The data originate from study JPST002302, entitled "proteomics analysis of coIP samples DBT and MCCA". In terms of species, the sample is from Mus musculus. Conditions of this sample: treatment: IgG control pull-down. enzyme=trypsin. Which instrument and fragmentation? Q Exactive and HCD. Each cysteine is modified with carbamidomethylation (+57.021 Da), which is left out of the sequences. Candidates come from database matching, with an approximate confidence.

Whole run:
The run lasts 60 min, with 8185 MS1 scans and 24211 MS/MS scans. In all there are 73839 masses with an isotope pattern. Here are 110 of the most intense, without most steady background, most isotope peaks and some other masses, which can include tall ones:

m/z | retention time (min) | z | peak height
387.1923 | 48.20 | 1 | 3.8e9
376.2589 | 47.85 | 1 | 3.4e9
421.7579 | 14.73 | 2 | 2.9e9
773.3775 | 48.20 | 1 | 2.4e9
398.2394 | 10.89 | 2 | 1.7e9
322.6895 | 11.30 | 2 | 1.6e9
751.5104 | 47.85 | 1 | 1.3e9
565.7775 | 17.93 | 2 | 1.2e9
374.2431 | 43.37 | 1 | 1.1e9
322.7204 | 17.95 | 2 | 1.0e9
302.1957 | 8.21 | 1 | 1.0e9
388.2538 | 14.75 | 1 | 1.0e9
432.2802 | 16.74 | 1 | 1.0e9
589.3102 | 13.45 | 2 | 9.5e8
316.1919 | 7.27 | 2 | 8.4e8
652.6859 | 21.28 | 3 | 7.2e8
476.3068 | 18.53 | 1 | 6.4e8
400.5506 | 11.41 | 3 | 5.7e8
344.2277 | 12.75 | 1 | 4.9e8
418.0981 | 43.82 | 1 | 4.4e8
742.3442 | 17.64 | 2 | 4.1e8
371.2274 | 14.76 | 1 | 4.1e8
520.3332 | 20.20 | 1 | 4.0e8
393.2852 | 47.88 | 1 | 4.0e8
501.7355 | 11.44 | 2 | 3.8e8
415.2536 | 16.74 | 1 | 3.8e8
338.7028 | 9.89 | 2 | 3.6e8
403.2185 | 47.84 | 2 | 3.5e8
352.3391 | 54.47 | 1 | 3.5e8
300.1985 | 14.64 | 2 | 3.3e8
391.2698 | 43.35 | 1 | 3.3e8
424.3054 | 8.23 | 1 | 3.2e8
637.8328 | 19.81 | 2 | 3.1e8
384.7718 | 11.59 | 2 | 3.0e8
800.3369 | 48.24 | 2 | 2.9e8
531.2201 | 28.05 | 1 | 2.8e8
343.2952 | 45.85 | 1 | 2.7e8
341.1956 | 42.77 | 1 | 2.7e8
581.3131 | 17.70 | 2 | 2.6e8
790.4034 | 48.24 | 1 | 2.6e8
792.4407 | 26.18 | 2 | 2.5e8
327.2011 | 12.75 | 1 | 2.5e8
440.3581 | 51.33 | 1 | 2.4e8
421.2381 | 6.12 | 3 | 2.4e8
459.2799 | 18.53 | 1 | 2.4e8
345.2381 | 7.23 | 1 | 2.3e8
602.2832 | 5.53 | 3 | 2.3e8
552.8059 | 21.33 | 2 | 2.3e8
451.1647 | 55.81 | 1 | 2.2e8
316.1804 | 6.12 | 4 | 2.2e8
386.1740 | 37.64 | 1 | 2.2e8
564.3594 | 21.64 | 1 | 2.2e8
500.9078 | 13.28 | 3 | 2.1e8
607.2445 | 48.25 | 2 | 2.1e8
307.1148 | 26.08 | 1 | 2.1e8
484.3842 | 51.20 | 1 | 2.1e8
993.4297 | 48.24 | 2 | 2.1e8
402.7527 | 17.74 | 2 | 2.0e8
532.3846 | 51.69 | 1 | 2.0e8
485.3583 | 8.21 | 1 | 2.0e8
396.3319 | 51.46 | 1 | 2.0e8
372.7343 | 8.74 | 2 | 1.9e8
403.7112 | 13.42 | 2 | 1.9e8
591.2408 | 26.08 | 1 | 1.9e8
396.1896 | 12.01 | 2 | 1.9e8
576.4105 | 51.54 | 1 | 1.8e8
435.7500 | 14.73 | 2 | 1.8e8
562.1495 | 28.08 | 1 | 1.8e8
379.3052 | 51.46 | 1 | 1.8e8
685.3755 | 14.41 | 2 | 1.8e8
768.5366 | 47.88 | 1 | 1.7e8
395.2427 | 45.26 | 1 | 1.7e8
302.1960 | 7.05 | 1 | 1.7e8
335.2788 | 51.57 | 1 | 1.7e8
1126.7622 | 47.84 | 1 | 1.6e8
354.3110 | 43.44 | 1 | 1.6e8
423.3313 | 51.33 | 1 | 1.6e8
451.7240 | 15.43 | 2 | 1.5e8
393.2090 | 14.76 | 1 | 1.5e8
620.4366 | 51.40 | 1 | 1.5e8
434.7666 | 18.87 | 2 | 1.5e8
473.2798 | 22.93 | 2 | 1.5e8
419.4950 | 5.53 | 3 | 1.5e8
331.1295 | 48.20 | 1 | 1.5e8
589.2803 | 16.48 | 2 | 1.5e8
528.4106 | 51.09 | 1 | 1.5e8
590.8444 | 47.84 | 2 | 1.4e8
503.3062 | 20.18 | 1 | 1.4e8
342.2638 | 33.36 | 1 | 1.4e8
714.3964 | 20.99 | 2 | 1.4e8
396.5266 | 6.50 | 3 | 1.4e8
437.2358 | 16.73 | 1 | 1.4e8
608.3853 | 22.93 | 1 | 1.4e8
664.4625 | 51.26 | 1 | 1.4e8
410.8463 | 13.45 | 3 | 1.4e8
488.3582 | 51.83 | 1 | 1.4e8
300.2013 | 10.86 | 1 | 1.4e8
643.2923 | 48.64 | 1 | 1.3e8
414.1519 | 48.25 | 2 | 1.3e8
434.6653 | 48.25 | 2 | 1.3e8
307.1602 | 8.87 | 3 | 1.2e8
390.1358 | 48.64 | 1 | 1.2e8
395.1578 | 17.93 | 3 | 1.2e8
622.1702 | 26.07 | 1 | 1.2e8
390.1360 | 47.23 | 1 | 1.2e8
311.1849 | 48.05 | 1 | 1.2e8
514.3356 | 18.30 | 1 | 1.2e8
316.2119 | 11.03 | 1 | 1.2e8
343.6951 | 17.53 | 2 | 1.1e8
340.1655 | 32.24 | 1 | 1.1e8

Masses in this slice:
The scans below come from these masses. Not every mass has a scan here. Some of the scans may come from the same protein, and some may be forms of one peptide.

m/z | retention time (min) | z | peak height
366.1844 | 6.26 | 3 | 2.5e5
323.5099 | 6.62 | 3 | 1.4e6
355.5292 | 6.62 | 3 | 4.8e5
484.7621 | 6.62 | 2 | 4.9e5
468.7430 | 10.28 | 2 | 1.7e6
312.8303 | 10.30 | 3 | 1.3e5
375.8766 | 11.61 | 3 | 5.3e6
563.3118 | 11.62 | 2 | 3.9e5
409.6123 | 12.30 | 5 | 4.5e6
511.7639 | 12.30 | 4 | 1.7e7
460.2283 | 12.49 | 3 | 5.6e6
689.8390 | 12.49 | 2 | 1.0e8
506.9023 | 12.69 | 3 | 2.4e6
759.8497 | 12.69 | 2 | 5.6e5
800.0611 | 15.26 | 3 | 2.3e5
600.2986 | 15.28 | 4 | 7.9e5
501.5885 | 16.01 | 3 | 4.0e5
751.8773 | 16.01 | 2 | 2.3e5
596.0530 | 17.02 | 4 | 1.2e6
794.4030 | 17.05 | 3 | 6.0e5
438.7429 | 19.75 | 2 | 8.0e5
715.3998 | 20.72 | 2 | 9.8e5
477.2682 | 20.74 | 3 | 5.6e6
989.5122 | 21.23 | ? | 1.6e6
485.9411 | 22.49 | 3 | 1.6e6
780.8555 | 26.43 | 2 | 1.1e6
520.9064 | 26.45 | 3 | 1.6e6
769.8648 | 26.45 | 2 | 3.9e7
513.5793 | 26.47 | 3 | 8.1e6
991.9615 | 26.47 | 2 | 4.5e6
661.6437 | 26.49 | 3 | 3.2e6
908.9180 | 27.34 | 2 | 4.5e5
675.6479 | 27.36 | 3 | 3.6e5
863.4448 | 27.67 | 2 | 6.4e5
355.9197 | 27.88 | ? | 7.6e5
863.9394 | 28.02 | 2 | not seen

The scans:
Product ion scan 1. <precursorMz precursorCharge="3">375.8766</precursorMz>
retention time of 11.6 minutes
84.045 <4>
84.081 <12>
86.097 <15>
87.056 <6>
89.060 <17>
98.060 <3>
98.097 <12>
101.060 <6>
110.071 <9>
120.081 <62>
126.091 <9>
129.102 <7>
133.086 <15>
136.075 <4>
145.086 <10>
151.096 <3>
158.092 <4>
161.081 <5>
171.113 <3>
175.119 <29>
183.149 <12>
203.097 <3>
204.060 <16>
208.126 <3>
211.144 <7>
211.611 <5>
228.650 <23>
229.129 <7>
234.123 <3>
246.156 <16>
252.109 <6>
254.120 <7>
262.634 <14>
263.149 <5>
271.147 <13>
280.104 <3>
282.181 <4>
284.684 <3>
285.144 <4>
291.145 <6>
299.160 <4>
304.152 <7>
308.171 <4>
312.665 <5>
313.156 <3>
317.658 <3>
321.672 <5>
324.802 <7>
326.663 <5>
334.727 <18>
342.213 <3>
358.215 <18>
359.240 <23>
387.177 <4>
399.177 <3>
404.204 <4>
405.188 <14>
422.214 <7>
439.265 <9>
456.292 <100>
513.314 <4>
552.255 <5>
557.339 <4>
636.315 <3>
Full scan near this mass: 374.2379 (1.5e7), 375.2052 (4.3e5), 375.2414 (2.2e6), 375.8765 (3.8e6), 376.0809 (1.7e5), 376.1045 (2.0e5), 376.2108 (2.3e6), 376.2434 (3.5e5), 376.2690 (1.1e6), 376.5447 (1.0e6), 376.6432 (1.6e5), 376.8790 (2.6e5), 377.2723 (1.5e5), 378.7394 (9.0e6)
Candidates:
1) [+42.0106]-KHNFTPLAR, 90%
2) K[+42.0106]HNFTPLAR, 10%
Peak labels, assuming the first: 84.081 is K-NH3 immonium; 86.097 is L/I immonium; 87.056 is N immonium; 110.071 is H immonium; 120.081 is F immonium; 158.092 is y1-NH3; 171.113 is b1; 175.119 is y1; 183.149 is internal PL-CO; 203.097 is b3-NH3²⁺; 211.144 is internal PL; 211.611 is b3²⁺; 228.650 is y4²⁺; 229.129 is y2-NH3; 246.156 is y2; 252.109 is internal HN; 282.181 is internal PLA; 285.144 is b4²⁺; 291.145 is b2-NH3; 308.171 is b2; 326.663 is b5-H2O²⁺; 342.213 is y3-NH3; 359.240 is y3; 399.177 is internal HNF; 404.204 is b3-H2O; 405.188 is b3-NH3; 422.214 is b3; 439.265 is y4-NH3; 456.292 is y4; 552.255 is b4-NH3; 557.339 is y5

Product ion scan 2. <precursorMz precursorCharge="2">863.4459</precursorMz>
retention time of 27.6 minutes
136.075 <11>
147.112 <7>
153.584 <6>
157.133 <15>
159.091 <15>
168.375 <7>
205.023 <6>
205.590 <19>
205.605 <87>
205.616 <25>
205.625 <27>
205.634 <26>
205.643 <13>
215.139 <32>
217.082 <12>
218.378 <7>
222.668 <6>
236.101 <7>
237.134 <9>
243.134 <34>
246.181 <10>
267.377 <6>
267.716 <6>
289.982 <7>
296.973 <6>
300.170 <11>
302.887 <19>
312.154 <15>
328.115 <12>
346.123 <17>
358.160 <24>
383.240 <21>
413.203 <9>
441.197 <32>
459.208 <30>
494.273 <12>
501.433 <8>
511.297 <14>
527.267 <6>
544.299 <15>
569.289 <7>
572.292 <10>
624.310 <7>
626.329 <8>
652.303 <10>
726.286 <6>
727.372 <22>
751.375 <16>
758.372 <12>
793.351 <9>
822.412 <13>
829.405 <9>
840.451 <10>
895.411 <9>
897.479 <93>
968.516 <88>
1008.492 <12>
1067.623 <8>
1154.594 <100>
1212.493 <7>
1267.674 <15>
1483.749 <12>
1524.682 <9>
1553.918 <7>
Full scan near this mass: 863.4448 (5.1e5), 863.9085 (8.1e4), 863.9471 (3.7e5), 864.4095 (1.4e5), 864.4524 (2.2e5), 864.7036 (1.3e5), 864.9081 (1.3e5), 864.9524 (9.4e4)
Candidates:
1) LEDTLWAGLTDQHVK, 99%
Peak labels: 147.112 is y1; 159.091 is W immonium; 215.139 is a2; 217.082 is internal DT; 237.134 is internal HV; 243.134 is b2; 246.181 is y2; 300.170 is internal LW; 328.115 is internal EDT-H2O; 346.123 is internal EDT; 358.160 is b3; 383.240 is y3; 441.197 is b4-H2O; 459.208 is b4; 494.273 is y4-NH3; 511.297 is y4; 544.299 is a5; 569.289 is y10-NH3²⁺; 572.292 is b5; 626.329 is y5; 727.372 is y6; 758.372 is b6; 829.405 is b7; 840.451 is y7; 897.479 is y8; 968.516 is y9; 1154.594 is y10; 1267.674 is y11; 1483.749 is y13

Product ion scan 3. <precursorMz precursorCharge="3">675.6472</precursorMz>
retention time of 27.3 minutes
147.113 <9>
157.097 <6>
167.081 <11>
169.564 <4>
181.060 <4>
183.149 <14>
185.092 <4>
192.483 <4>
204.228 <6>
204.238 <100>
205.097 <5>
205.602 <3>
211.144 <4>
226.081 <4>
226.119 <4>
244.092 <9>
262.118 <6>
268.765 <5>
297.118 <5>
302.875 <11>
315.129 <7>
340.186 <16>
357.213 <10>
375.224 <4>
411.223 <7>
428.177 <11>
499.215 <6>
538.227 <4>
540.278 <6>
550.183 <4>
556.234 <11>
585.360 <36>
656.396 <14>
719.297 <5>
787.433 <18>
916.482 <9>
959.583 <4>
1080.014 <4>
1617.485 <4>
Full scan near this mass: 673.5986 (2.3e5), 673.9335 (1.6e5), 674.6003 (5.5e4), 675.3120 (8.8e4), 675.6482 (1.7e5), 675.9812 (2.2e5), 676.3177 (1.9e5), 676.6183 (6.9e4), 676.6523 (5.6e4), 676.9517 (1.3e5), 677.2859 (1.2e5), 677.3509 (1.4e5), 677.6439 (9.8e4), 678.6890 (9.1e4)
Candidates:
1) [+42.0106]-AANEAGYFNEEMAPIEVK, 85%
2) anything else, 15%
Peak labels: 147.113 is y1; 157.097 is a2; 167.081 is b2-H2O; 185.092 is b2; 297.118 is internal ANE-H2O; 315.129 is internal ANE; 340.186 is internal PIE; 357.213 is y3-H2O; 375.224 is y3; 411.223 is internal APIE; 428.177 is b4; 499.215 is b5; 538.227 is b6-H2O; 556.234 is b6; 585.360 is y5; 656.396 is y6; 719.297 is b7; 787.433 is y7; 916.482 is y8

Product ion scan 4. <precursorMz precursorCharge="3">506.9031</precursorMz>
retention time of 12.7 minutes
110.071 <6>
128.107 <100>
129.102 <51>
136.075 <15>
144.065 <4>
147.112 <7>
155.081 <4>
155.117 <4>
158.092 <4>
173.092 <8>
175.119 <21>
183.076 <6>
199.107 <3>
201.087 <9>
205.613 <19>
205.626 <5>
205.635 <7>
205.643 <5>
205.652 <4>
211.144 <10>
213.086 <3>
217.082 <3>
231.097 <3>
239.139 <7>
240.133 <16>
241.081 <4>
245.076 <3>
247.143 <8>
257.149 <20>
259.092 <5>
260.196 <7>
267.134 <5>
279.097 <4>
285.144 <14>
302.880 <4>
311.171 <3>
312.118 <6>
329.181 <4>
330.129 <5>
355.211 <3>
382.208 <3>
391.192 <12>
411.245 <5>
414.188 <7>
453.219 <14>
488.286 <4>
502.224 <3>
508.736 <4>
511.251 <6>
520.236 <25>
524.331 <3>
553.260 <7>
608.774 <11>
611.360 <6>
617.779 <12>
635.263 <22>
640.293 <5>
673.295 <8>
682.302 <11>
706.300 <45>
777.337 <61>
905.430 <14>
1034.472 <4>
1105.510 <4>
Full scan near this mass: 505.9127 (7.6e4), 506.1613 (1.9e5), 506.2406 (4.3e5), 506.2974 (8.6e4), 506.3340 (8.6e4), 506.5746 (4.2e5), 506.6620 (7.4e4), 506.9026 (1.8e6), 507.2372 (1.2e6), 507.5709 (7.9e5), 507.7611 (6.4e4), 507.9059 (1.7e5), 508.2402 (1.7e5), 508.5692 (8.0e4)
Candidates:
1) [+42.0106]-LEEAEKAADESER, 85%
2) anything else, 15%
Peak labels: 128.107 is a1; 158.092 is y1-NH3; 173.092 is internal EA-CO; 175.119 is y1; 183.076 is internal EA-H2O; 201.087 is internal EA; 217.082 is internal ES; 231.097 is internal EE-CO; 241.081 is internal EE-H2O; 245.076 is internal DE; 257.149 is a2; 259.092 is internal EE; 267.134 is b2-H2O; 285.144 is b2; 311.171 is internal AEK-H2O; 312.118 is internal EEA-H2O; 329.181 is internal AEK; 330.129 is internal EEA; 391.192 is y3; 414.188 is b3; 453.219 is y8²⁺; 502.224 is y4-H2O; 508.736 is y9-H2O²⁺; 520.236 is y4; 553.260 is y10²⁺; 608.774 is y11-H2O²⁺; 617.779 is y11²⁺; 635.263 is y5; 673.295 is y12-H2O²⁺; 682.302 is y12²⁺; 706.300 is y6; 777.337 is y7; 905.430 is y8; 1034.472 is y9; 1105.510 is y10

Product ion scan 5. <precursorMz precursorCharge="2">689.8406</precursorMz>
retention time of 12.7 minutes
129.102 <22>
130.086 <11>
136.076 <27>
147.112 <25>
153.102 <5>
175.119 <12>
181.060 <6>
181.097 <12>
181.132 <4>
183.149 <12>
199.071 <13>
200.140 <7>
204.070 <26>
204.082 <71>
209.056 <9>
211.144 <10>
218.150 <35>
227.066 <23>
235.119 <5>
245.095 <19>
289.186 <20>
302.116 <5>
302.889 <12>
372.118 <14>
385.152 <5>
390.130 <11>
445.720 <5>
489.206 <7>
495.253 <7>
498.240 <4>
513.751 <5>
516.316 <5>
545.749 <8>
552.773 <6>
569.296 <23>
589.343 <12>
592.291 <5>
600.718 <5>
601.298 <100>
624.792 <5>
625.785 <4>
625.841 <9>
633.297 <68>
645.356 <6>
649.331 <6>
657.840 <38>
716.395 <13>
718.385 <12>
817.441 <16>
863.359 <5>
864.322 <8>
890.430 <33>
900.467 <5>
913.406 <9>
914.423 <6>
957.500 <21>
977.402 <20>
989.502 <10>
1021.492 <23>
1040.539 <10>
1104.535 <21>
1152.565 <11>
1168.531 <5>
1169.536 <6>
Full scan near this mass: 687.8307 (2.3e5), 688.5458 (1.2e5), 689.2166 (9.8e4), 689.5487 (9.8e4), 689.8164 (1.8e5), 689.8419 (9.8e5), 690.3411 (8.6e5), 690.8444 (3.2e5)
Candidates:
1) LPM[+15.9949]GM[+15.9949]TAENLAAK, 99%
Peak labels: 129.102 is y1-H2O; 130.086 is y1-NH3; 147.112 is y1; 183.149 is a2; 200.140 is y2-H2O; 211.144 is b2; 218.150 is y2; 289.186 is y3; 302.116 is internal PM[+15.9949]G; 498.240 is b5-CH4SO; 516.316 is y5; 601.298 is y12-CH4SO²⁺; 633.297 is y12²⁺; 645.356 is y6; 657.840 is precursor-CH4SO²⁺; 716.395 is y7; 817.441 is y8; 863.359 is b8; 913.406 is b9-CH4SO; 957.500 is y10-CH4SO; 977.402 is b9; 1021.492 is y10; 1104.535 is y11-CH4SO; 1168.531 is y11; 1169.536 is y11 13C

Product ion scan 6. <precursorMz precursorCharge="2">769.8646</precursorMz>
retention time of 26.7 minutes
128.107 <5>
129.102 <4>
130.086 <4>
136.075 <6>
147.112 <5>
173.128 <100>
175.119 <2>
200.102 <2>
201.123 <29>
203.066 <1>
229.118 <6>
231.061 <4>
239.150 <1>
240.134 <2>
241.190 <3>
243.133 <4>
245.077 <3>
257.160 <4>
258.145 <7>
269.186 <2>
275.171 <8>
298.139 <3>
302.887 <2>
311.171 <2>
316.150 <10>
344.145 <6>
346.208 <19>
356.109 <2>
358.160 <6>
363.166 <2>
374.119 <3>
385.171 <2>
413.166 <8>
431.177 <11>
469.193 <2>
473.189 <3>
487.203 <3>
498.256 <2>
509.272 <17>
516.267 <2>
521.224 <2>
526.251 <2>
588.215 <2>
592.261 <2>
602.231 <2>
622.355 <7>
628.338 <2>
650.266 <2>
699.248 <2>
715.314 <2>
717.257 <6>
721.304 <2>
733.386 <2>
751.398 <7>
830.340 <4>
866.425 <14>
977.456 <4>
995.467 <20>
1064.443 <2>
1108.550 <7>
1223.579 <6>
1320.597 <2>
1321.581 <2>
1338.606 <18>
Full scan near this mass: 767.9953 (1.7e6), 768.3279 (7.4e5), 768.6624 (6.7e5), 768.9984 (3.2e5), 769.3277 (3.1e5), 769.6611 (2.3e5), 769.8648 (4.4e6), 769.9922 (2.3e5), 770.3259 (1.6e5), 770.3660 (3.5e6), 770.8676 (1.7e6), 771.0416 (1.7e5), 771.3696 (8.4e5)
Candidates:
1) SIDDLEDELYAQK, 99%
Peak labels: 129.102 is y1-H2O; 130.086 is y1-NH3; 136.075 is Y immonium; 147.112 is y1; 173.128 is a2; 200.102 is internal AQ; 201.123 is b2; 203.066 is internal DD-CO; 229.118 is internal ID; 231.061 is internal DD; 243.133 is internal LE; 245.077 is internal ED; 257.160 is y2-H2O; 258.145 is y2-NH3; 275.171 is y2; 298.139 is b3-H2O; 316.150 is b3; 344.145 is internal IDD; 346.208 is y3; 356.109 is internal EDE-H2O; 358.160 is internal DLE; 363.166 is internal YAQ; 374.119 is internal EDE; 413.166 is b4-H2O; 431.177 is b4; 473.189 is internal DDLE; 487.203 is internal LEDE; 509.272 is y4; 521.224 is internal DELY; 526.251 is b5-H2O; 622.355 is y5; 733.386 is y6-H2O; 751.398 is y6; 866.425 is y7; 977.456 is y8-H2O; 995.467 is y8; 1108.550 is y9; 1223.579 is y10; 1320.597 is y11-H2O; 1321.581 is y11-NH3; 1338.606 is y11

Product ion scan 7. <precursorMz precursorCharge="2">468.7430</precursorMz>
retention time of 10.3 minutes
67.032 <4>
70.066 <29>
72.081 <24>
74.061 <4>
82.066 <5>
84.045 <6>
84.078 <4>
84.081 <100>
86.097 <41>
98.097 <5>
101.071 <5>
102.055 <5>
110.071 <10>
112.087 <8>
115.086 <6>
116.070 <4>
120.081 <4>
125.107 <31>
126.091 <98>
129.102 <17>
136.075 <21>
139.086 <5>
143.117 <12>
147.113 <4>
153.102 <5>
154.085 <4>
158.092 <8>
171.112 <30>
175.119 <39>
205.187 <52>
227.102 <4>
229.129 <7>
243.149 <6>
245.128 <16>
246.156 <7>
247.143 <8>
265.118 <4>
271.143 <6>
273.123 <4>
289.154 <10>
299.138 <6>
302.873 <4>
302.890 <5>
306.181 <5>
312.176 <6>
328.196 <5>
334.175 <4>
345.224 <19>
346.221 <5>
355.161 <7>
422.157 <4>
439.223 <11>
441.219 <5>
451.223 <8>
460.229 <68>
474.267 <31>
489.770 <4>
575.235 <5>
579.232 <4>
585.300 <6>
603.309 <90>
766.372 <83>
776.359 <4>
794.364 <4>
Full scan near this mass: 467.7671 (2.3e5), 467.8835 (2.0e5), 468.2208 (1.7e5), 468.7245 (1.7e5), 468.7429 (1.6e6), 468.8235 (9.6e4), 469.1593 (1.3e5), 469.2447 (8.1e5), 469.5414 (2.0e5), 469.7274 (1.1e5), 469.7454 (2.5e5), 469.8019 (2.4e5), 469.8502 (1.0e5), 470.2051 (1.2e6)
Candidates:
1) [+42.0106]-KYEEVAR, 95%
Peak labels: 72.081 is V immonium; 84.045 is E-H2O immonium; 84.081 is K-NH3 immonium; 102.055 is E immonium; 112.087 is R-NH3 immonium; 136.075 is Y immonium; 143.117 is a1; 158.092 is y1-NH3; 171.112 is b1; 175.119 is y1; 229.129 is y2-NH3; 246.156 is y2; 306.181 is a2; 328.196 is y3-NH3; 334.175 is b2; 345.224 is y3; 422.157 is internal YEE; 460.229 is precursor-NH3²⁺; 474.267 is y4; 575.235 is b4-NH3; 585.300 is y5-H2O; 603.309 is y5; 766.372 is y6

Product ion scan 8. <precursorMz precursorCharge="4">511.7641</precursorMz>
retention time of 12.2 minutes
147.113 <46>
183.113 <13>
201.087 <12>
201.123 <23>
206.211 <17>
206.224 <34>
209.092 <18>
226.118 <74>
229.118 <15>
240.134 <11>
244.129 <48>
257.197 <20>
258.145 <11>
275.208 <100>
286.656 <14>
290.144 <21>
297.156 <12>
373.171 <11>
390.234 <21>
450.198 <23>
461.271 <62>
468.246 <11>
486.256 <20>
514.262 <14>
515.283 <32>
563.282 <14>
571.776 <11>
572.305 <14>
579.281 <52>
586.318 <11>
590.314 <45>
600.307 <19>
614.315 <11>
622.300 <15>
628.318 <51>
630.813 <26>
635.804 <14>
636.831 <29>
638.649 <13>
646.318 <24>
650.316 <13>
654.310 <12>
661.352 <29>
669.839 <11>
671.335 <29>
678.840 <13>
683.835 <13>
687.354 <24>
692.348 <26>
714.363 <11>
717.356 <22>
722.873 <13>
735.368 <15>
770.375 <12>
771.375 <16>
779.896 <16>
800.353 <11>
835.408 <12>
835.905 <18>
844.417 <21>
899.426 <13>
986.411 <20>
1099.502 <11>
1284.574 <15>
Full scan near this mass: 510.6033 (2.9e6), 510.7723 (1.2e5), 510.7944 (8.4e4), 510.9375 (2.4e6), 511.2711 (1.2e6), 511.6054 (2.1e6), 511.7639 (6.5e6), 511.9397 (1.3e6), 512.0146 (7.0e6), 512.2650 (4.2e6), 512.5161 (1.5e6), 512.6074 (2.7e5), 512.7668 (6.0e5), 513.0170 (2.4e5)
Candidates:
1) LDKENAIDRAEQAEADKK, 50%
2) LDKENALDRAEQAEADKK, 50%
Peak labels, assuming the first: 147.113 is y1; 201.087 is internal AE; 201.123 is a2; 229.118 is b2; 240.134 is internal KE-H2O; 244.129 is internal DK; 257.197 is y2-H2O; 258.145 is internal KE; 275.208 is y2; 286.656 is y5-H2O²⁺; 373.171 is internal DKE; 390.234 is y3; 461.271 is y4; 468.246 is b4-H2O; 486.256 is b4; 563.282 is y15³⁺; 572.305 is y5-H2O; 590.314 is y5; 622.300 is y11-NH3²⁺; 628.318 is b11²⁺; 630.813 is y11²⁺; 654.310 is b6-NH3; 661.352 is y6; 671.335 is b6; 678.840 is y12-NH3²⁺; 683.835 is b12-NH3²⁺; 687.354 is y12²⁺; 692.348 is b12²⁺; 714.363 is y13-NH3²⁺; 722.873 is y13²⁺; 771.375 is y14-NH3²⁺; 779.896 is y14²⁺; 835.408 is y15-H2O²⁺; 835.905 is y15-NH3²⁺; 844.417 is y15²⁺

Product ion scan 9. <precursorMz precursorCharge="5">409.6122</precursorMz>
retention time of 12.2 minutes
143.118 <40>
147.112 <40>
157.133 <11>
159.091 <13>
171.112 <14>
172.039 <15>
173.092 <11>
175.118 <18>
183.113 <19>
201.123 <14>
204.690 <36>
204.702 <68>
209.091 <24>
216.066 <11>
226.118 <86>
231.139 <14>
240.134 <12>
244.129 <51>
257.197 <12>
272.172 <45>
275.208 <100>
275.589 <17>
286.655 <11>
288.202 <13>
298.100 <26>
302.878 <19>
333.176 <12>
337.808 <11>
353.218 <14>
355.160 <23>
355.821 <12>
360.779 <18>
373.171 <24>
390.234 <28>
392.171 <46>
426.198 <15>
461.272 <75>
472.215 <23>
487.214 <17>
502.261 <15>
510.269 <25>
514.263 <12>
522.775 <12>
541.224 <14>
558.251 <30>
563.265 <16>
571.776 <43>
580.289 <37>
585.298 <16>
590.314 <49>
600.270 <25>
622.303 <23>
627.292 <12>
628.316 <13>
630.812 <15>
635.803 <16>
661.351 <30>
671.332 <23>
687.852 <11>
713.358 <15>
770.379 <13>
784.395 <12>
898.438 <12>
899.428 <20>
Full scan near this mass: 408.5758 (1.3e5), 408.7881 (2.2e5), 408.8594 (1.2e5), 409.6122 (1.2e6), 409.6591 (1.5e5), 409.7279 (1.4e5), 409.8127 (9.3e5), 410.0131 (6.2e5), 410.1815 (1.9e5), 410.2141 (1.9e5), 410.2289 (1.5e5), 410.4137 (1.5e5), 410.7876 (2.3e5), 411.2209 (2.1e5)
Candidates:
1) LDKENAIDRAEQAEADKK, 50%
2) LDKENALDRAEQAEADKK, 50%
Peak labels, assuming the first: 147.112 is y1; 201.123 is a2; 231.139 is y4²⁺; 257.197 is y2-H2O; 275.208 is y2; 286.655 is y5-H2O²⁺; 355.160 is internal DKE-H2O; 373.171 is internal DKE; 390.234 is y3; 461.272 is y4; 472.215 is internal DRAE; 487.214 is internal DKEN; 590.314 is y5; 622.303 is y11-NH3²⁺; 628.316 is b11²⁺; 630.812 is y11²⁺; 661.351 is y6; 671.332 is b6

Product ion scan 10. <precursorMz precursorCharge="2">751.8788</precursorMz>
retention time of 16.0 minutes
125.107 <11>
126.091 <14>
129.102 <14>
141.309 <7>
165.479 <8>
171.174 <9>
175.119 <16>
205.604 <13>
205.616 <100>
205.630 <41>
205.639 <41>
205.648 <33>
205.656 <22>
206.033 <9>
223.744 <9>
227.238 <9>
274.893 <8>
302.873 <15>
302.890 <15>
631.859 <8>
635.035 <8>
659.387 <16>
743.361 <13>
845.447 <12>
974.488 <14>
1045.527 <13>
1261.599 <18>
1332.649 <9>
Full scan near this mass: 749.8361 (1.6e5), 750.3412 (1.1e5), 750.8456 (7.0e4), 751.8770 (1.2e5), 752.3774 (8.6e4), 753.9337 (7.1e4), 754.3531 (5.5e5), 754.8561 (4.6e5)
Candidates:
1) [+42.0106]-KATDAEADVASLNR, 70%
2) K[+42.0106]ATDAEADVASLNR, 30%
Peak labels, assuming the first: 175.119 is y1; 659.387 is y6; 743.361 is precursor-NH3²⁺; 845.447 is y8; 974.488 is y9; 1045.527 is y10; 1261.599 is y12; 1332.649 is y13

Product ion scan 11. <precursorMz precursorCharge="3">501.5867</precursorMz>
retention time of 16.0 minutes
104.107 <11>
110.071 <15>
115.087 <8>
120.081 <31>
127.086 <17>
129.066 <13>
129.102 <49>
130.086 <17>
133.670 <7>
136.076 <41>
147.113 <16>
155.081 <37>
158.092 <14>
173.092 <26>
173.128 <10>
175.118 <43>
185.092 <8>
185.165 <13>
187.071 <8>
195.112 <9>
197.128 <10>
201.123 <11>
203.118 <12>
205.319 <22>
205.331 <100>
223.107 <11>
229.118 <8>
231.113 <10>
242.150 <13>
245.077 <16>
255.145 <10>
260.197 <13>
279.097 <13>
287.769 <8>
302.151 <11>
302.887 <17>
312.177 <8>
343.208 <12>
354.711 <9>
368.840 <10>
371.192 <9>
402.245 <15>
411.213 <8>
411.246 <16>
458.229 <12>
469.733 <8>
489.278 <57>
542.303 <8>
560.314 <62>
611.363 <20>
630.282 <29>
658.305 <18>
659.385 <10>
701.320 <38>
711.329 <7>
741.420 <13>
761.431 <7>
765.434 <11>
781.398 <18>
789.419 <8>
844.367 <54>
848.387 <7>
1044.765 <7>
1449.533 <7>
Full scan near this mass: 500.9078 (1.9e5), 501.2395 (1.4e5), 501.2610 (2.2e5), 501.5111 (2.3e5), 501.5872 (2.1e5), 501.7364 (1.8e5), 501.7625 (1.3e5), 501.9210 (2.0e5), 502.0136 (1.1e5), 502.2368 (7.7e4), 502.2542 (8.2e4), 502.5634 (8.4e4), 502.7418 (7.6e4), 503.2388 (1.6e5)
Candidates:
1) K[+42.0106]ATDAEADVASLNR, 60%
2) [+42.0106]-KATDAEADVASLNR, 40%
Peak labels, assuming the first: 158.092 is y1-NH3; 175.118 is y1; 242.150 is b2; 402.245 is y3; 458.229 is b4; 489.278 is y4; 542.303 is y5-H2O; 560.314 is y5; 658.305 is b6; 659.385 is y6; 711.329 is b7-H2O; 844.367 is b8

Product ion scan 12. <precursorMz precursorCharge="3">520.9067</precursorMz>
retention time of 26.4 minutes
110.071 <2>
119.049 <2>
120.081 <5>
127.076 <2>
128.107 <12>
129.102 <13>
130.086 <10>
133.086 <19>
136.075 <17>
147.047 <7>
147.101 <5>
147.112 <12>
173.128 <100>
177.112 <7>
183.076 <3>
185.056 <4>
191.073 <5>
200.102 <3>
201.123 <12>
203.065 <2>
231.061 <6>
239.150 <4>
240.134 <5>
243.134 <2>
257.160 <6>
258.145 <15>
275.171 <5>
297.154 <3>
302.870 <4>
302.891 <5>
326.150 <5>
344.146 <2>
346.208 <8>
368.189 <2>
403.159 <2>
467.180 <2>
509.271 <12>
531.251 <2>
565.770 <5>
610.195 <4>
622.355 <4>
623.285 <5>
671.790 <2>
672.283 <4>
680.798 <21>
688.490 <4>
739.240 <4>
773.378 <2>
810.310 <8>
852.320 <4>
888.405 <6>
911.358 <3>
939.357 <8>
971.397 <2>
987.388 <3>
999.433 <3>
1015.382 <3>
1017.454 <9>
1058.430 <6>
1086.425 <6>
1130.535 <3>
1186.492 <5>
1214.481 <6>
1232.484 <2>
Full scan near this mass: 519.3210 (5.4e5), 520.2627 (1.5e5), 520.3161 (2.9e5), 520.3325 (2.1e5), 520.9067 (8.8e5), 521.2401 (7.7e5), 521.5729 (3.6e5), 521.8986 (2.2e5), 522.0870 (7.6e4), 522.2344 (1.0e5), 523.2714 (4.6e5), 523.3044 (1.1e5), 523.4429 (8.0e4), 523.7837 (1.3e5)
Compared with scan 6, this peptide measures about 21.98 Da heavier. Shared peaks include that scan's b2, y1, y2, y3, y4 and y5. Moved by the same mass: that scan's y6 to 773.378, y7 to 888.405, y8 to 1017.454, y9 to 1130.535.
Candidates:
1) SIDDLEDELYAQK with a sodium ion in place of a proton (+21.982 Da); the site is not settled, 90%
Peak labels: 129.102 is y1-H2O; 130.086 is y1-NH3; 136.075 is Y immonium; 147.112 is y1; 173.128 is a2; 200.102 is internal AQ; 201.123 is b2; 203.065 is internal DD-CO; 231.061 is internal DD; 243.134 is internal LE; 257.160 is y2-H2O; 258.145 is y2-NH3; 275.171 is y2; 344.146 is internal IDD; 346.208 is y3; 509.271 is y4; 565.770 is y9²⁺; 622.355 is y5; 623.285 is y10²⁺; 671.790 is y11-H2O²⁺; 672.283 is y11-NH3²⁺; 680.798 is y11²⁺; 773.378 is y6; 888.405 is y7; 911.358 is a8; 939.357 is b8; 999.433 is y8-H2O; 1017.454 is y8; 1130.535 is y9

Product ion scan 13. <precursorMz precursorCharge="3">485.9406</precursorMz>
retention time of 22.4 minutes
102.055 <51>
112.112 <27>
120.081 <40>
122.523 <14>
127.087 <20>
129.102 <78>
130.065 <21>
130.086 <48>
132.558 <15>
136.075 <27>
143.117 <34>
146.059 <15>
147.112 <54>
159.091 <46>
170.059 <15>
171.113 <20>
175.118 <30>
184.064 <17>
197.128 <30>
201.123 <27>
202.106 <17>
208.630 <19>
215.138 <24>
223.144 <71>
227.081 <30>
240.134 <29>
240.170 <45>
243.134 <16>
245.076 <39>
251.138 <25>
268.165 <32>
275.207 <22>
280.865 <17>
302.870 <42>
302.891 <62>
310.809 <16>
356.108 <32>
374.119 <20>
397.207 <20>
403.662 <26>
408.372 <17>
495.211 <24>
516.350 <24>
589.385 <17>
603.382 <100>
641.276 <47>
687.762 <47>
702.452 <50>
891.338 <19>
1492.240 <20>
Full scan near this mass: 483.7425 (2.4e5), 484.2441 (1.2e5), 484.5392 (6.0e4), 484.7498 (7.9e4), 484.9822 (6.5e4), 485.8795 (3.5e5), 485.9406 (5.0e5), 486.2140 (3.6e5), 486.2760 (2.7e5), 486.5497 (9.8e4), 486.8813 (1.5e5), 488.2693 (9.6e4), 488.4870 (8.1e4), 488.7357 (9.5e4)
Candidates:
1) [+26.0157]-QLEDELVSLQKK, 85%
2) anything else, 15%
Peak labels: 102.055 is E immonium; 127.087 is a1; 129.102 is y1-H2O; 130.086 is y1-NH3; 147.112 is y1; 240.170 is a2; 251.138 is b2-NH3; 268.165 is b2; 275.207 is y2; 356.108 is internal EDE-H2O; 374.119 is internal EDE; 397.207 is b3; 495.211 is b4-NH3; 516.350 is y4; 603.382 is y5; 641.276 is b5; 702.452 is y6

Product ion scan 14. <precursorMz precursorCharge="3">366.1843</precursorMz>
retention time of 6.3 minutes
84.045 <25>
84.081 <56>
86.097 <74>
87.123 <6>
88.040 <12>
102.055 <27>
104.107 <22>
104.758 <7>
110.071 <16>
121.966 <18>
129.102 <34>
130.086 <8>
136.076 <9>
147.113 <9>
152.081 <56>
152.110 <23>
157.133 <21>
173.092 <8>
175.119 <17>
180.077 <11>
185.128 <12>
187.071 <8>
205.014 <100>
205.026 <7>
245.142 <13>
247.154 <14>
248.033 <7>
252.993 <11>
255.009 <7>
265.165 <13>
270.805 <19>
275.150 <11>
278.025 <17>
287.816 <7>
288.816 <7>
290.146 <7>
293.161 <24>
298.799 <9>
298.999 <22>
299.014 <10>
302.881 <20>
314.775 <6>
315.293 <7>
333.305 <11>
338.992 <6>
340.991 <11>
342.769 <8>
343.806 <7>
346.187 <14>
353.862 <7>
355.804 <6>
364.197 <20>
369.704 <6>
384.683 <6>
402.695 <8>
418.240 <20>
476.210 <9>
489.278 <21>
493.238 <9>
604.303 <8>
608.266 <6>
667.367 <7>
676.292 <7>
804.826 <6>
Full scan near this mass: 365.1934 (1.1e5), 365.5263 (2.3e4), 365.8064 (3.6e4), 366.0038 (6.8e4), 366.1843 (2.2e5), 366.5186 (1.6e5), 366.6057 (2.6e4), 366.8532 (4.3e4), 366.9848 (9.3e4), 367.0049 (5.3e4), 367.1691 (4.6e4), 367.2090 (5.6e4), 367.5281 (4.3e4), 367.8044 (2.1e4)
Candidates:
1) [+42.0106]-HIAEDADRK, 80%
2) anything else, 20%
Peak labels: 84.045 is E-H2O immonium; 84.081 is K-NH3 immonium; 86.097 is L/I immonium; 88.040 is D immonium; 102.055 is E immonium; 110.071 is H immonium; 129.102 is y1-H2O; 130.086 is y1-NH3; 147.113 is y1; 152.081 is a1; 152.110 is y2²⁺; 180.077 is b1; 245.142 is y4²⁺; 265.165 is a2; 275.150 is b2-H2O; 293.161 is b2; 346.187 is b3-H2O; 364.197 is b3; 402.695 is y7²⁺; 418.240 is y3; 489.278 is y4; 493.238 is b4; 604.303 is y5; 608.266 is b5

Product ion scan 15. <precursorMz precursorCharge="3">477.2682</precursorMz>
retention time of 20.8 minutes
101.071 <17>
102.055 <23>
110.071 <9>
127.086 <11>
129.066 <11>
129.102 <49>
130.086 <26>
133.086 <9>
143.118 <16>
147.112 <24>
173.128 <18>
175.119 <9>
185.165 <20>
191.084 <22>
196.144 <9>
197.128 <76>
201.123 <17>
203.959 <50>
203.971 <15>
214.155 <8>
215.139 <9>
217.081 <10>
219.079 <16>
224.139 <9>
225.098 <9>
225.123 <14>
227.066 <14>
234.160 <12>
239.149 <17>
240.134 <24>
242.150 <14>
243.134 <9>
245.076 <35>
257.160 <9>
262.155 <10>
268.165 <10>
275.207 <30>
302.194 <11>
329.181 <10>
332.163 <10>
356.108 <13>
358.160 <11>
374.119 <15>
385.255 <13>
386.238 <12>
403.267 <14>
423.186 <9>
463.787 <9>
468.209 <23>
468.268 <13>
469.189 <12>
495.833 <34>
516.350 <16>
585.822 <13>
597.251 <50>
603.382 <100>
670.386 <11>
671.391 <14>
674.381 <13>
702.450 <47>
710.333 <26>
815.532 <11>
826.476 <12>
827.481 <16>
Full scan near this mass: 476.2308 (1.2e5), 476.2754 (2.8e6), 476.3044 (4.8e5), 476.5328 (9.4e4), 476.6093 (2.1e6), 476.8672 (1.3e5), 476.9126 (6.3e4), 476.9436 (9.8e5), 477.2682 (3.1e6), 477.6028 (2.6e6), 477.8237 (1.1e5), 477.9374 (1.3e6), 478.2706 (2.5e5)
Compared with scan 13, this peptide measures about 26.02 Da lighter. Recurring here: scan 13's y1, y2, y4, y5 and y6. Shifted by that mass: scan 13's b2 to 242.150.
Candidates:
1) QLEDELVSLQKK, 99%
Peak labels: 101.071 is a1; 102.055 is E immonium; 129.102 is y1-H2O; 130.086 is y1-NH3; 147.112 is y1; 214.155 is a2; 224.139 is b2-H2O; 225.123 is b2-NH3; 242.150 is b2; 275.207 is y2; 302.194 is y5²⁺; 329.181 is internal SLQ; 356.108 is internal EDE-H2O; 358.160 is internal LED; 374.119 is internal EDE; 385.255 is y3-H2O; 386.238 is y3-NH3; 403.267 is y3; 463.787 is y8-H2O²⁺; 468.209 is b4-H2O; 469.189 is b4-NH3; 516.350 is y4; 585.822 is y10-H2O²⁺; 597.251 is b5-H2O; 603.382 is y5; 702.450 is y6; 710.333 is b6-H2O; 815.532 is y7

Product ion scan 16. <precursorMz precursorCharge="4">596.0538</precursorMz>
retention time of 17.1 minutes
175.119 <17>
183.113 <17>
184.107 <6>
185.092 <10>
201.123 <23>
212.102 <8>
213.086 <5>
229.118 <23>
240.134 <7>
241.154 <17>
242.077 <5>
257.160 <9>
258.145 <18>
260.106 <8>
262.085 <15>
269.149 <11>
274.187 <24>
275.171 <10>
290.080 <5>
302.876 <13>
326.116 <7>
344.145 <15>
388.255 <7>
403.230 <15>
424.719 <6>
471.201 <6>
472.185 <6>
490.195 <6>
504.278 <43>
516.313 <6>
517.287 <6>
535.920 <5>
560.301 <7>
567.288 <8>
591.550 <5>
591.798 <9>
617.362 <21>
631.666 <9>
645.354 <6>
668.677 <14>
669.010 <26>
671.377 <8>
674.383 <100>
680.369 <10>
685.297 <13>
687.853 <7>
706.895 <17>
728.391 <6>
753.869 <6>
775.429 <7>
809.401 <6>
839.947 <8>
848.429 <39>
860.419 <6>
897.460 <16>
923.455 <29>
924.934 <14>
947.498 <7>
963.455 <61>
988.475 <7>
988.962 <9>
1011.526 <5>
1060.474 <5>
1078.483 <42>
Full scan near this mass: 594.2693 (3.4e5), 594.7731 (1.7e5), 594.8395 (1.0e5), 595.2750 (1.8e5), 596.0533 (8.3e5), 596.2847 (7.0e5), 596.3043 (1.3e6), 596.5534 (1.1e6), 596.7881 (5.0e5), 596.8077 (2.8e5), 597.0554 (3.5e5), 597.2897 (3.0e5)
Candidates:
1) QTMQVDEHARPQTTLEQLQK, 99%
Peak labels: 212.102 is b2-H2O; 213.086 is b2-NH3; 257.160 is y2-H2O; 258.145 is y2-NH3; 275.171 is y2; 344.145 is internal VDE; 388.255 is y3; 471.201 is b4-H2O; 472.185 is b4-NH3; 516.313 is y4; 517.287 is y13³⁺; 560.301 is y14³⁺; 591.550 is precursor-H2O⁴⁺; 591.798 is precursor-NH3⁴⁺; 631.666 is y16³⁺; 645.354 is y5; 671.377 is y11²⁺; 685.297 is b6-H2O; 706.895 is y12²⁺; 775.429 is y13²⁺; 839.947 is y14²⁺; 897.460 is y15²⁺; 924.934 is b16-NH3²⁺; 988.475 is b17-H2O²⁺; 988.962 is b17-NH3²⁺

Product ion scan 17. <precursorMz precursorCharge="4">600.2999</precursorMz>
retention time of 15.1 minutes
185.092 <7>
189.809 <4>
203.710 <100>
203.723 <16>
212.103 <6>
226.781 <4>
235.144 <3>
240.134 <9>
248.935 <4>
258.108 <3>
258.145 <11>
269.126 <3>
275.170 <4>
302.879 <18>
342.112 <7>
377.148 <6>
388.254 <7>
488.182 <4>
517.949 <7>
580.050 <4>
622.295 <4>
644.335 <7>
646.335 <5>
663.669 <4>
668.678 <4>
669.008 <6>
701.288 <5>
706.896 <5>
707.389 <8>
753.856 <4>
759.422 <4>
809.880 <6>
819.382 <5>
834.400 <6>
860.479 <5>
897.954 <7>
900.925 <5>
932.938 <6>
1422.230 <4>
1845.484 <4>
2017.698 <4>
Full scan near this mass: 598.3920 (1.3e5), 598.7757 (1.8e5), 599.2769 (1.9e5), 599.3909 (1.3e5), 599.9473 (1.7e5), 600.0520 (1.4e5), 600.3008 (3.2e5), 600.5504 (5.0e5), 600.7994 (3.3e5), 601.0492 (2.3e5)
Candidates:
1) QTM[+15.9949]QVDEHARPQTTLEQ[+0.9840]LQK, 85%
2) anything else, 15%
Peak labels: 212.103 is b2-H2O; 258.145 is y2-NH3; 275.170 is y2; 377.148 is b3; 388.254 is y3; 488.182 is b4-NH3; 646.335 is y5; 701.288 is b6-H2O; 707.389 is y12²⁺; 759.422 is y6; 860.479 is y7; 897.954 is y15²⁺; 932.938 is b16-NH3²⁺

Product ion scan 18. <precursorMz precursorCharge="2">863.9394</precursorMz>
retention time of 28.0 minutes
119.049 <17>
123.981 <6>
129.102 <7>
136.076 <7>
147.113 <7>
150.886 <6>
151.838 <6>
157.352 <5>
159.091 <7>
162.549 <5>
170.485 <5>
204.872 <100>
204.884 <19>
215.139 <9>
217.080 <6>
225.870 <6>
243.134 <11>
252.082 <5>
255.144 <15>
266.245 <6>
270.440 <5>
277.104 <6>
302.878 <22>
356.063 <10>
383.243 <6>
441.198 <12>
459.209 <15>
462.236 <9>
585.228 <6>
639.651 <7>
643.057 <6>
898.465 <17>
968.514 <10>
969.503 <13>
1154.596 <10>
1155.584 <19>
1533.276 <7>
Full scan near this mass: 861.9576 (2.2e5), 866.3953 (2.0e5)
Against scan 2, this peptide measures about 0.99 Da heavier. Shared peaks include scan 2's b2, b4, y1 and y3. Moved by the same mass: that scan's y8 to 898.465, y9 to 969.503, y10 to 1155.584.
Candidates:
1) LEDTLWAGLTDQ[+0.9840]HVK, 90%
Peak labels: 129.102 is y1-H2O; 147.113 is y1; 159.091 is W immonium; 215.139 is a2; 243.134 is b2; 383.243 is y3; 441.198 is b4-H2O; 459.209 is b4; 898.465 is y8; 969.503 is y9; 1155.584 is y10

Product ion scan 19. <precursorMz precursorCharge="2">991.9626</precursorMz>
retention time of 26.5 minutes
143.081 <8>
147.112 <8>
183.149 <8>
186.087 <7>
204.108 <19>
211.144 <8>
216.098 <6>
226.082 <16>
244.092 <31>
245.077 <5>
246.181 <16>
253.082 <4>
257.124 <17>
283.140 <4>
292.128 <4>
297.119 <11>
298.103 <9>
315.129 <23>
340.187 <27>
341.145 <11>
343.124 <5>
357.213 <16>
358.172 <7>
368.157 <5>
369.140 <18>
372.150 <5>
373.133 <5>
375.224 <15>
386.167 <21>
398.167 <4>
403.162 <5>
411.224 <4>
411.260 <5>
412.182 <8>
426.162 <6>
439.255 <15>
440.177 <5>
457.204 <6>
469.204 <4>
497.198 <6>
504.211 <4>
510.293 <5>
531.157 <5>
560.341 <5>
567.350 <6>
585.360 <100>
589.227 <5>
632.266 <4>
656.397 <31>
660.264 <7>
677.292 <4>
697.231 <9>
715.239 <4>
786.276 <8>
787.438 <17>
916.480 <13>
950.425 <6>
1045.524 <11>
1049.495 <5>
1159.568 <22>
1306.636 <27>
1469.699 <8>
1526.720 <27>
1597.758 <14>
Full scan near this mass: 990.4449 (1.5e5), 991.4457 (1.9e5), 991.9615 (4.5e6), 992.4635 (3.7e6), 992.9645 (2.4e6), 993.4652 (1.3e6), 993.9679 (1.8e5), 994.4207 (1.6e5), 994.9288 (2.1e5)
Compared with scan 3, this peptide measures about 42.01 Da lighter. Shared peaks include scan 3's y1, y3, y5, y6, y7 and y8. Moved by the same mass: that scan's b2 to 143.081, b4 to 386.167, b5 to 457.204, b7 to 677.292.
Candidates:
1) AANEAGYFNEEMAPIEVK, 99%
Peak labels: 143.081 is b2; 147.112 is y1; 183.149 is internal PI-CO; 186.087 is internal AN; 211.144 is internal PI; 216.098 is internal NE-CO; 226.082 is internal NE-H2O; 244.092 is internal NE; 246.181 is y2; 257.124 is b3; 292.128 is internal AGY; 297.119 is internal ANE-H2O; 315.129 is internal ANE; 340.187 is internal PIE; 357.213 is y3-H2O; 358.172 is a4; 368.157 is b4-H2O; 369.140 is b4-NH3; 372.150 is internal NEAG; 373.133 is internal NEE; 375.224 is y3; 386.167 is b4; 411.224 is internal APIE; 439.255 is internal PIEV; 440.177 is b5-NH3; 457.204 is b5; 497.198 is b6-NH3; 567.350 is y5-H2O; 585.360 is y5; 656.397 is y6; 660.264 is b7-NH3; 677.292 is b7; 787.438 is y7; 916.480 is y8; 1045.524 is y9; 1159.568 is y10; 1306.636 is y11; 1469.699 is y12; 1526.720 is y13; 1597.758 is y14

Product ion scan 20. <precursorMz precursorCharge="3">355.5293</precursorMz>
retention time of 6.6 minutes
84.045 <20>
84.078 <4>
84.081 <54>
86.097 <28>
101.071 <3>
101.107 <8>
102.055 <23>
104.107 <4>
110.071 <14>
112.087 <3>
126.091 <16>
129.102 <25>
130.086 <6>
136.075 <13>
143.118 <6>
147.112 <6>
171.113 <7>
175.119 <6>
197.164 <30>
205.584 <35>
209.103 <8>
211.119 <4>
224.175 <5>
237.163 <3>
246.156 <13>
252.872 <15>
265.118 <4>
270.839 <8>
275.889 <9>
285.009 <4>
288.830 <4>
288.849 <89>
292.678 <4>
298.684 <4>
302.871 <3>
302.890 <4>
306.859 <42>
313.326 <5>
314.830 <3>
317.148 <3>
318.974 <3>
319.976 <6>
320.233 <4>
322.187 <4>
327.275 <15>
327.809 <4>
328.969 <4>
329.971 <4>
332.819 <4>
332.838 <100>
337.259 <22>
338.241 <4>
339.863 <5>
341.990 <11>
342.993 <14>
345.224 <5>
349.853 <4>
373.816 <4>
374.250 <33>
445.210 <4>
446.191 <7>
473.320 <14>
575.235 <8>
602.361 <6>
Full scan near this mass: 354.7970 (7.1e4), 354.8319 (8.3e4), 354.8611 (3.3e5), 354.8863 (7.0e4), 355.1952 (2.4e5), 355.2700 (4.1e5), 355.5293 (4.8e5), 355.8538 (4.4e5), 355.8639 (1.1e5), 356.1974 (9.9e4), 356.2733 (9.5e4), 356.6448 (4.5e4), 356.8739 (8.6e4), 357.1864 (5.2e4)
Against scan 7, this peptide measures about 128.09 Da heavier. Recurring here: scan 7's b1. Moved by the same mass: that scan's y2 to 374.250 (y3 here), y3 to 473.320 (y4 here), y4 to 602.361 (y5 here).
Candidates:
1) [+42.0106]-KYEEVARK, 65%
2) K[+42.0106]YEEVARK, 25%
Peak labels, assuming the first: 84.045 is E-H2O immonium; 84.081 is K-NH3 immonium; 101.107 is K immonium; 102.055 is E immonium; 112.087 is R-NH3 immonium; 129.102 is y1-H2O; 130.086 is y1-NH3; 136.075 is Y immonium; 143.118 is a1; 147.112 is y1; 171.113 is b1; 237.163 is y4²⁺; 292.678 is y5-H2O²⁺; 317.148 is b2-NH3; 349.853 is precursor-NH3³⁺; 374.250 is y3; 445.210 is b3-H2O; 446.191 is b3-NH3; 473.320 is y4; 575.235 is b4-NH3; 602.361 is y5

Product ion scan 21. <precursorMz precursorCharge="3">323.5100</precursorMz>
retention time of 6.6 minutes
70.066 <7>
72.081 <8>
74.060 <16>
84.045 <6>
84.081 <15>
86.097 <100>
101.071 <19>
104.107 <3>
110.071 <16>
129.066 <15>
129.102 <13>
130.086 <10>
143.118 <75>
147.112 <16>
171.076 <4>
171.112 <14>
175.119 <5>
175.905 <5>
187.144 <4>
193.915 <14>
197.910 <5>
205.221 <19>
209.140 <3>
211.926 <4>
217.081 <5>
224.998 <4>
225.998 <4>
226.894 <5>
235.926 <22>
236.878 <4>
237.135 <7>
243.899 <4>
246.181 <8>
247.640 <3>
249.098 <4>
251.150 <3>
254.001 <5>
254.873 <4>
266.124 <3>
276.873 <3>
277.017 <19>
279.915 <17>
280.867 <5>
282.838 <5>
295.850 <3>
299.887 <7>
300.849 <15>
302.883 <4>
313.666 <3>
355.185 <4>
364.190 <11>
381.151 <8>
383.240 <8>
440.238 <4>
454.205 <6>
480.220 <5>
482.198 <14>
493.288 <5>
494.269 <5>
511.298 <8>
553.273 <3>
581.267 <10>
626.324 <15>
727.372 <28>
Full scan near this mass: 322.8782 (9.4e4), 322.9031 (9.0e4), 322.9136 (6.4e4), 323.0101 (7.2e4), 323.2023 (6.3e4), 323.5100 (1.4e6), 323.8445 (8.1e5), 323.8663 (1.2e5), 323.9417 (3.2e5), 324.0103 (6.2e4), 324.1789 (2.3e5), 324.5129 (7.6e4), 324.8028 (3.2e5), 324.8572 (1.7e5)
Relative to scan 2, the neutral mass is about 757.37 Da lighter. Recurring here: that scan's y1, y2, y3, y4, y5 and y6.
Candidates:
1) AGLTDQHVK, 99%
Peak labels: 72.081 is V immonium; 74.060 is y1²⁺; 84.045 is Q-NH3 immonium; 84.081 is K-NH3 immonium; 86.097 is L/I immonium; 101.071 is a2; 110.071 is H immonium; 129.066 is b2; 129.102 is y1-H2O; 130.086 is y1-NH3; 143.118 is internal GL-CO; 147.112 is y1; 171.112 is internal GL; 209.140 is internal HV-CO; 217.081 is internal TD; 237.135 is internal HV; 246.181 is y2; 247.640 is y4-NH3²⁺; 266.124 is internal QH; 313.666 is y5²⁺; 355.185 is y6-H2O²⁺; 364.190 is y6²⁺; 381.151 is internal DQH; 383.240 is y3; 440.238 is y8-H2O²⁺; 480.220 is internal DQHV; 482.198 is internal TDQH; 493.288 is y4-H2O; 494.269 is y4-NH3; 511.298 is y4; 626.324 is y5; 727.372 is y6

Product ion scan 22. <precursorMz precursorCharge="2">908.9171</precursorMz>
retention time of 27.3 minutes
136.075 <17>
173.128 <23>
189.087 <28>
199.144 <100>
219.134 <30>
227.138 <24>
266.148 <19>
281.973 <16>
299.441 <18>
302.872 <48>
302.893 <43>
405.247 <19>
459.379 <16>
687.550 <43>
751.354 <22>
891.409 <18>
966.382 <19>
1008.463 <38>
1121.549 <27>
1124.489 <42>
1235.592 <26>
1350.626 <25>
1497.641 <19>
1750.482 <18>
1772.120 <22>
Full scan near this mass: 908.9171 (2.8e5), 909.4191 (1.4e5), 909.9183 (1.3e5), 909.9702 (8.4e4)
Candidates: unknown

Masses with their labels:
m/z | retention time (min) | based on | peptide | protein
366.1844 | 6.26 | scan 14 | [+42.0106]-HIAEDADRK (uncertain) | Tpm1, if the peptide is right
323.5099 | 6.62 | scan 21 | AGLTDQHVK | Acaa2
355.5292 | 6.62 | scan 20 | [+42.0106]-KYEEVARK (site uncertain) | Tpm1 (or a close relative)
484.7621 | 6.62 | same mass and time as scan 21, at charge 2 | AGLTDQHVK | Acaa2
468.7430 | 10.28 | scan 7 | [+42.0106]-KYEEVAR | Tpm1 (or a close relative)
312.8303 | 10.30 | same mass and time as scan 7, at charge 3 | [+42.0106]-KYEEVAR | Tpm1 (or a close relative)
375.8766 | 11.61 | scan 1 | [+42.0106]-KHNFTPLAR (site uncertain) | Acaa2
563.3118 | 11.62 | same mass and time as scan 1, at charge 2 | [+42.0106]-KHNFTPLAR (site uncertain) | Acaa2
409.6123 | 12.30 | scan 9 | LDKENAIDRAEQAEADKK (I or L uncertain) | Tpm1 (or a close relative)
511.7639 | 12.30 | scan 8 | LDKENAIDRAEQAEADKK (I or L uncertain) | Tpm1 (or a close relative)
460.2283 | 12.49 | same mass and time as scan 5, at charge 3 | LPM[+15.9949]GM[+15.9949]TAENLAAK | Acaa2
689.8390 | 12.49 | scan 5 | LPM[+15.9949]GM[+15.9949]TAENLAAK | Acaa2
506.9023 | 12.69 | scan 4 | [+42.0106]-LEEAEKAADESER | Tpm1 (or a close relative)
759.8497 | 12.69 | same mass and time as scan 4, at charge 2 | [+42.0106]-LEEAEKAADESER | Tpm1 (or a close relative)
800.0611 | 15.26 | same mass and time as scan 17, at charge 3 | QTM[+15.9949]QVDEHARPQTTLEQ[+0.9840]LQK | Acaa2
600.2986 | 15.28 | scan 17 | QTM[+15.9949]QVDEHARPQTTLEQ[+0.9840]LQK | Acaa2
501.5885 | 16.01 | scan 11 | K[+42.0106]ATDAEADVASLNR (site uncertain) | Tpm1 (or a close relative)
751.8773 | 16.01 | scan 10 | [+42.0106]-KATDAEADVASLNR (site uncertain) | Tpm1 (or a close relative)
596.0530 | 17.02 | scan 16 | QTMQVDEHARPQTTLEQLQK | Acaa2
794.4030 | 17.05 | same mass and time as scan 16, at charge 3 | QTMQVDEHARPQTTLEQLQK | Acaa2
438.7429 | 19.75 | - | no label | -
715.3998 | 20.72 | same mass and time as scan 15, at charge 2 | QLEDELVSLQKK | Tpm1
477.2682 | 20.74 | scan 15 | QLEDELVSLQKK | Tpm1
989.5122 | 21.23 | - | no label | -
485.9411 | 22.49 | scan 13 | [+26.0157]-QLEDELVSLQKK | Tpm1
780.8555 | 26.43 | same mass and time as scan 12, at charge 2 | SIDDLEDELYAQK with a sodium ion in place of a proton (+21.982 Da); the site is not settled | Tpm1
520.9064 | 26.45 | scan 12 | SIDDLEDELYAQK with a sodium ion in place of a proton (+21.982 Da) (unlocalised) | Tpm1
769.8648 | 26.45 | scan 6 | SIDDLEDELYAQK | Tpm1
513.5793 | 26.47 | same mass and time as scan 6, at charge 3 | SIDDLEDELYAQK | Tpm1
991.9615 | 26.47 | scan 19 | AANEAGYFNEEMAPIEVK | Acaa2
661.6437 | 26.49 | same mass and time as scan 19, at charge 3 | AANEAGYFNEEMAPIEVK | Acaa2
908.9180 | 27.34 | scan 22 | no label | -
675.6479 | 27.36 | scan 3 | [+42.0106]-AANEAGYFNEEMAPIEVK | Acaa2
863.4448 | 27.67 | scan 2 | LEDTLWAGLTDQHVK | Acaa2
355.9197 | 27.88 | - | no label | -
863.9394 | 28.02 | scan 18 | LEDTLWAGLTDQ[+0.9840]HVK | Acaa2

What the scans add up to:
- Scans 1, 2, 3, 5, 16, 17, 18, 19 and 21: 6 peptides of 3-ketoacyl-CoA thiolase, mitochondrial (Acaa2, Q8BWT1). These scans cover residues 144-171, 192-209, 215-234 and 270-278 of its 397 residues.
- Scans 4, 6, 7, 8, 9, 10, 11, 12, 13, 15 and 20: 7 peptides of Tropomyosin alpha-1 chain (Tpm1, P58771). These scans cover residues 13-30, 38-49, 77-90, 113-125, 161-168 and 252-264 of its 284 residues. 5 of the peptides could also come from a close relative. Scan 14 may belong here too.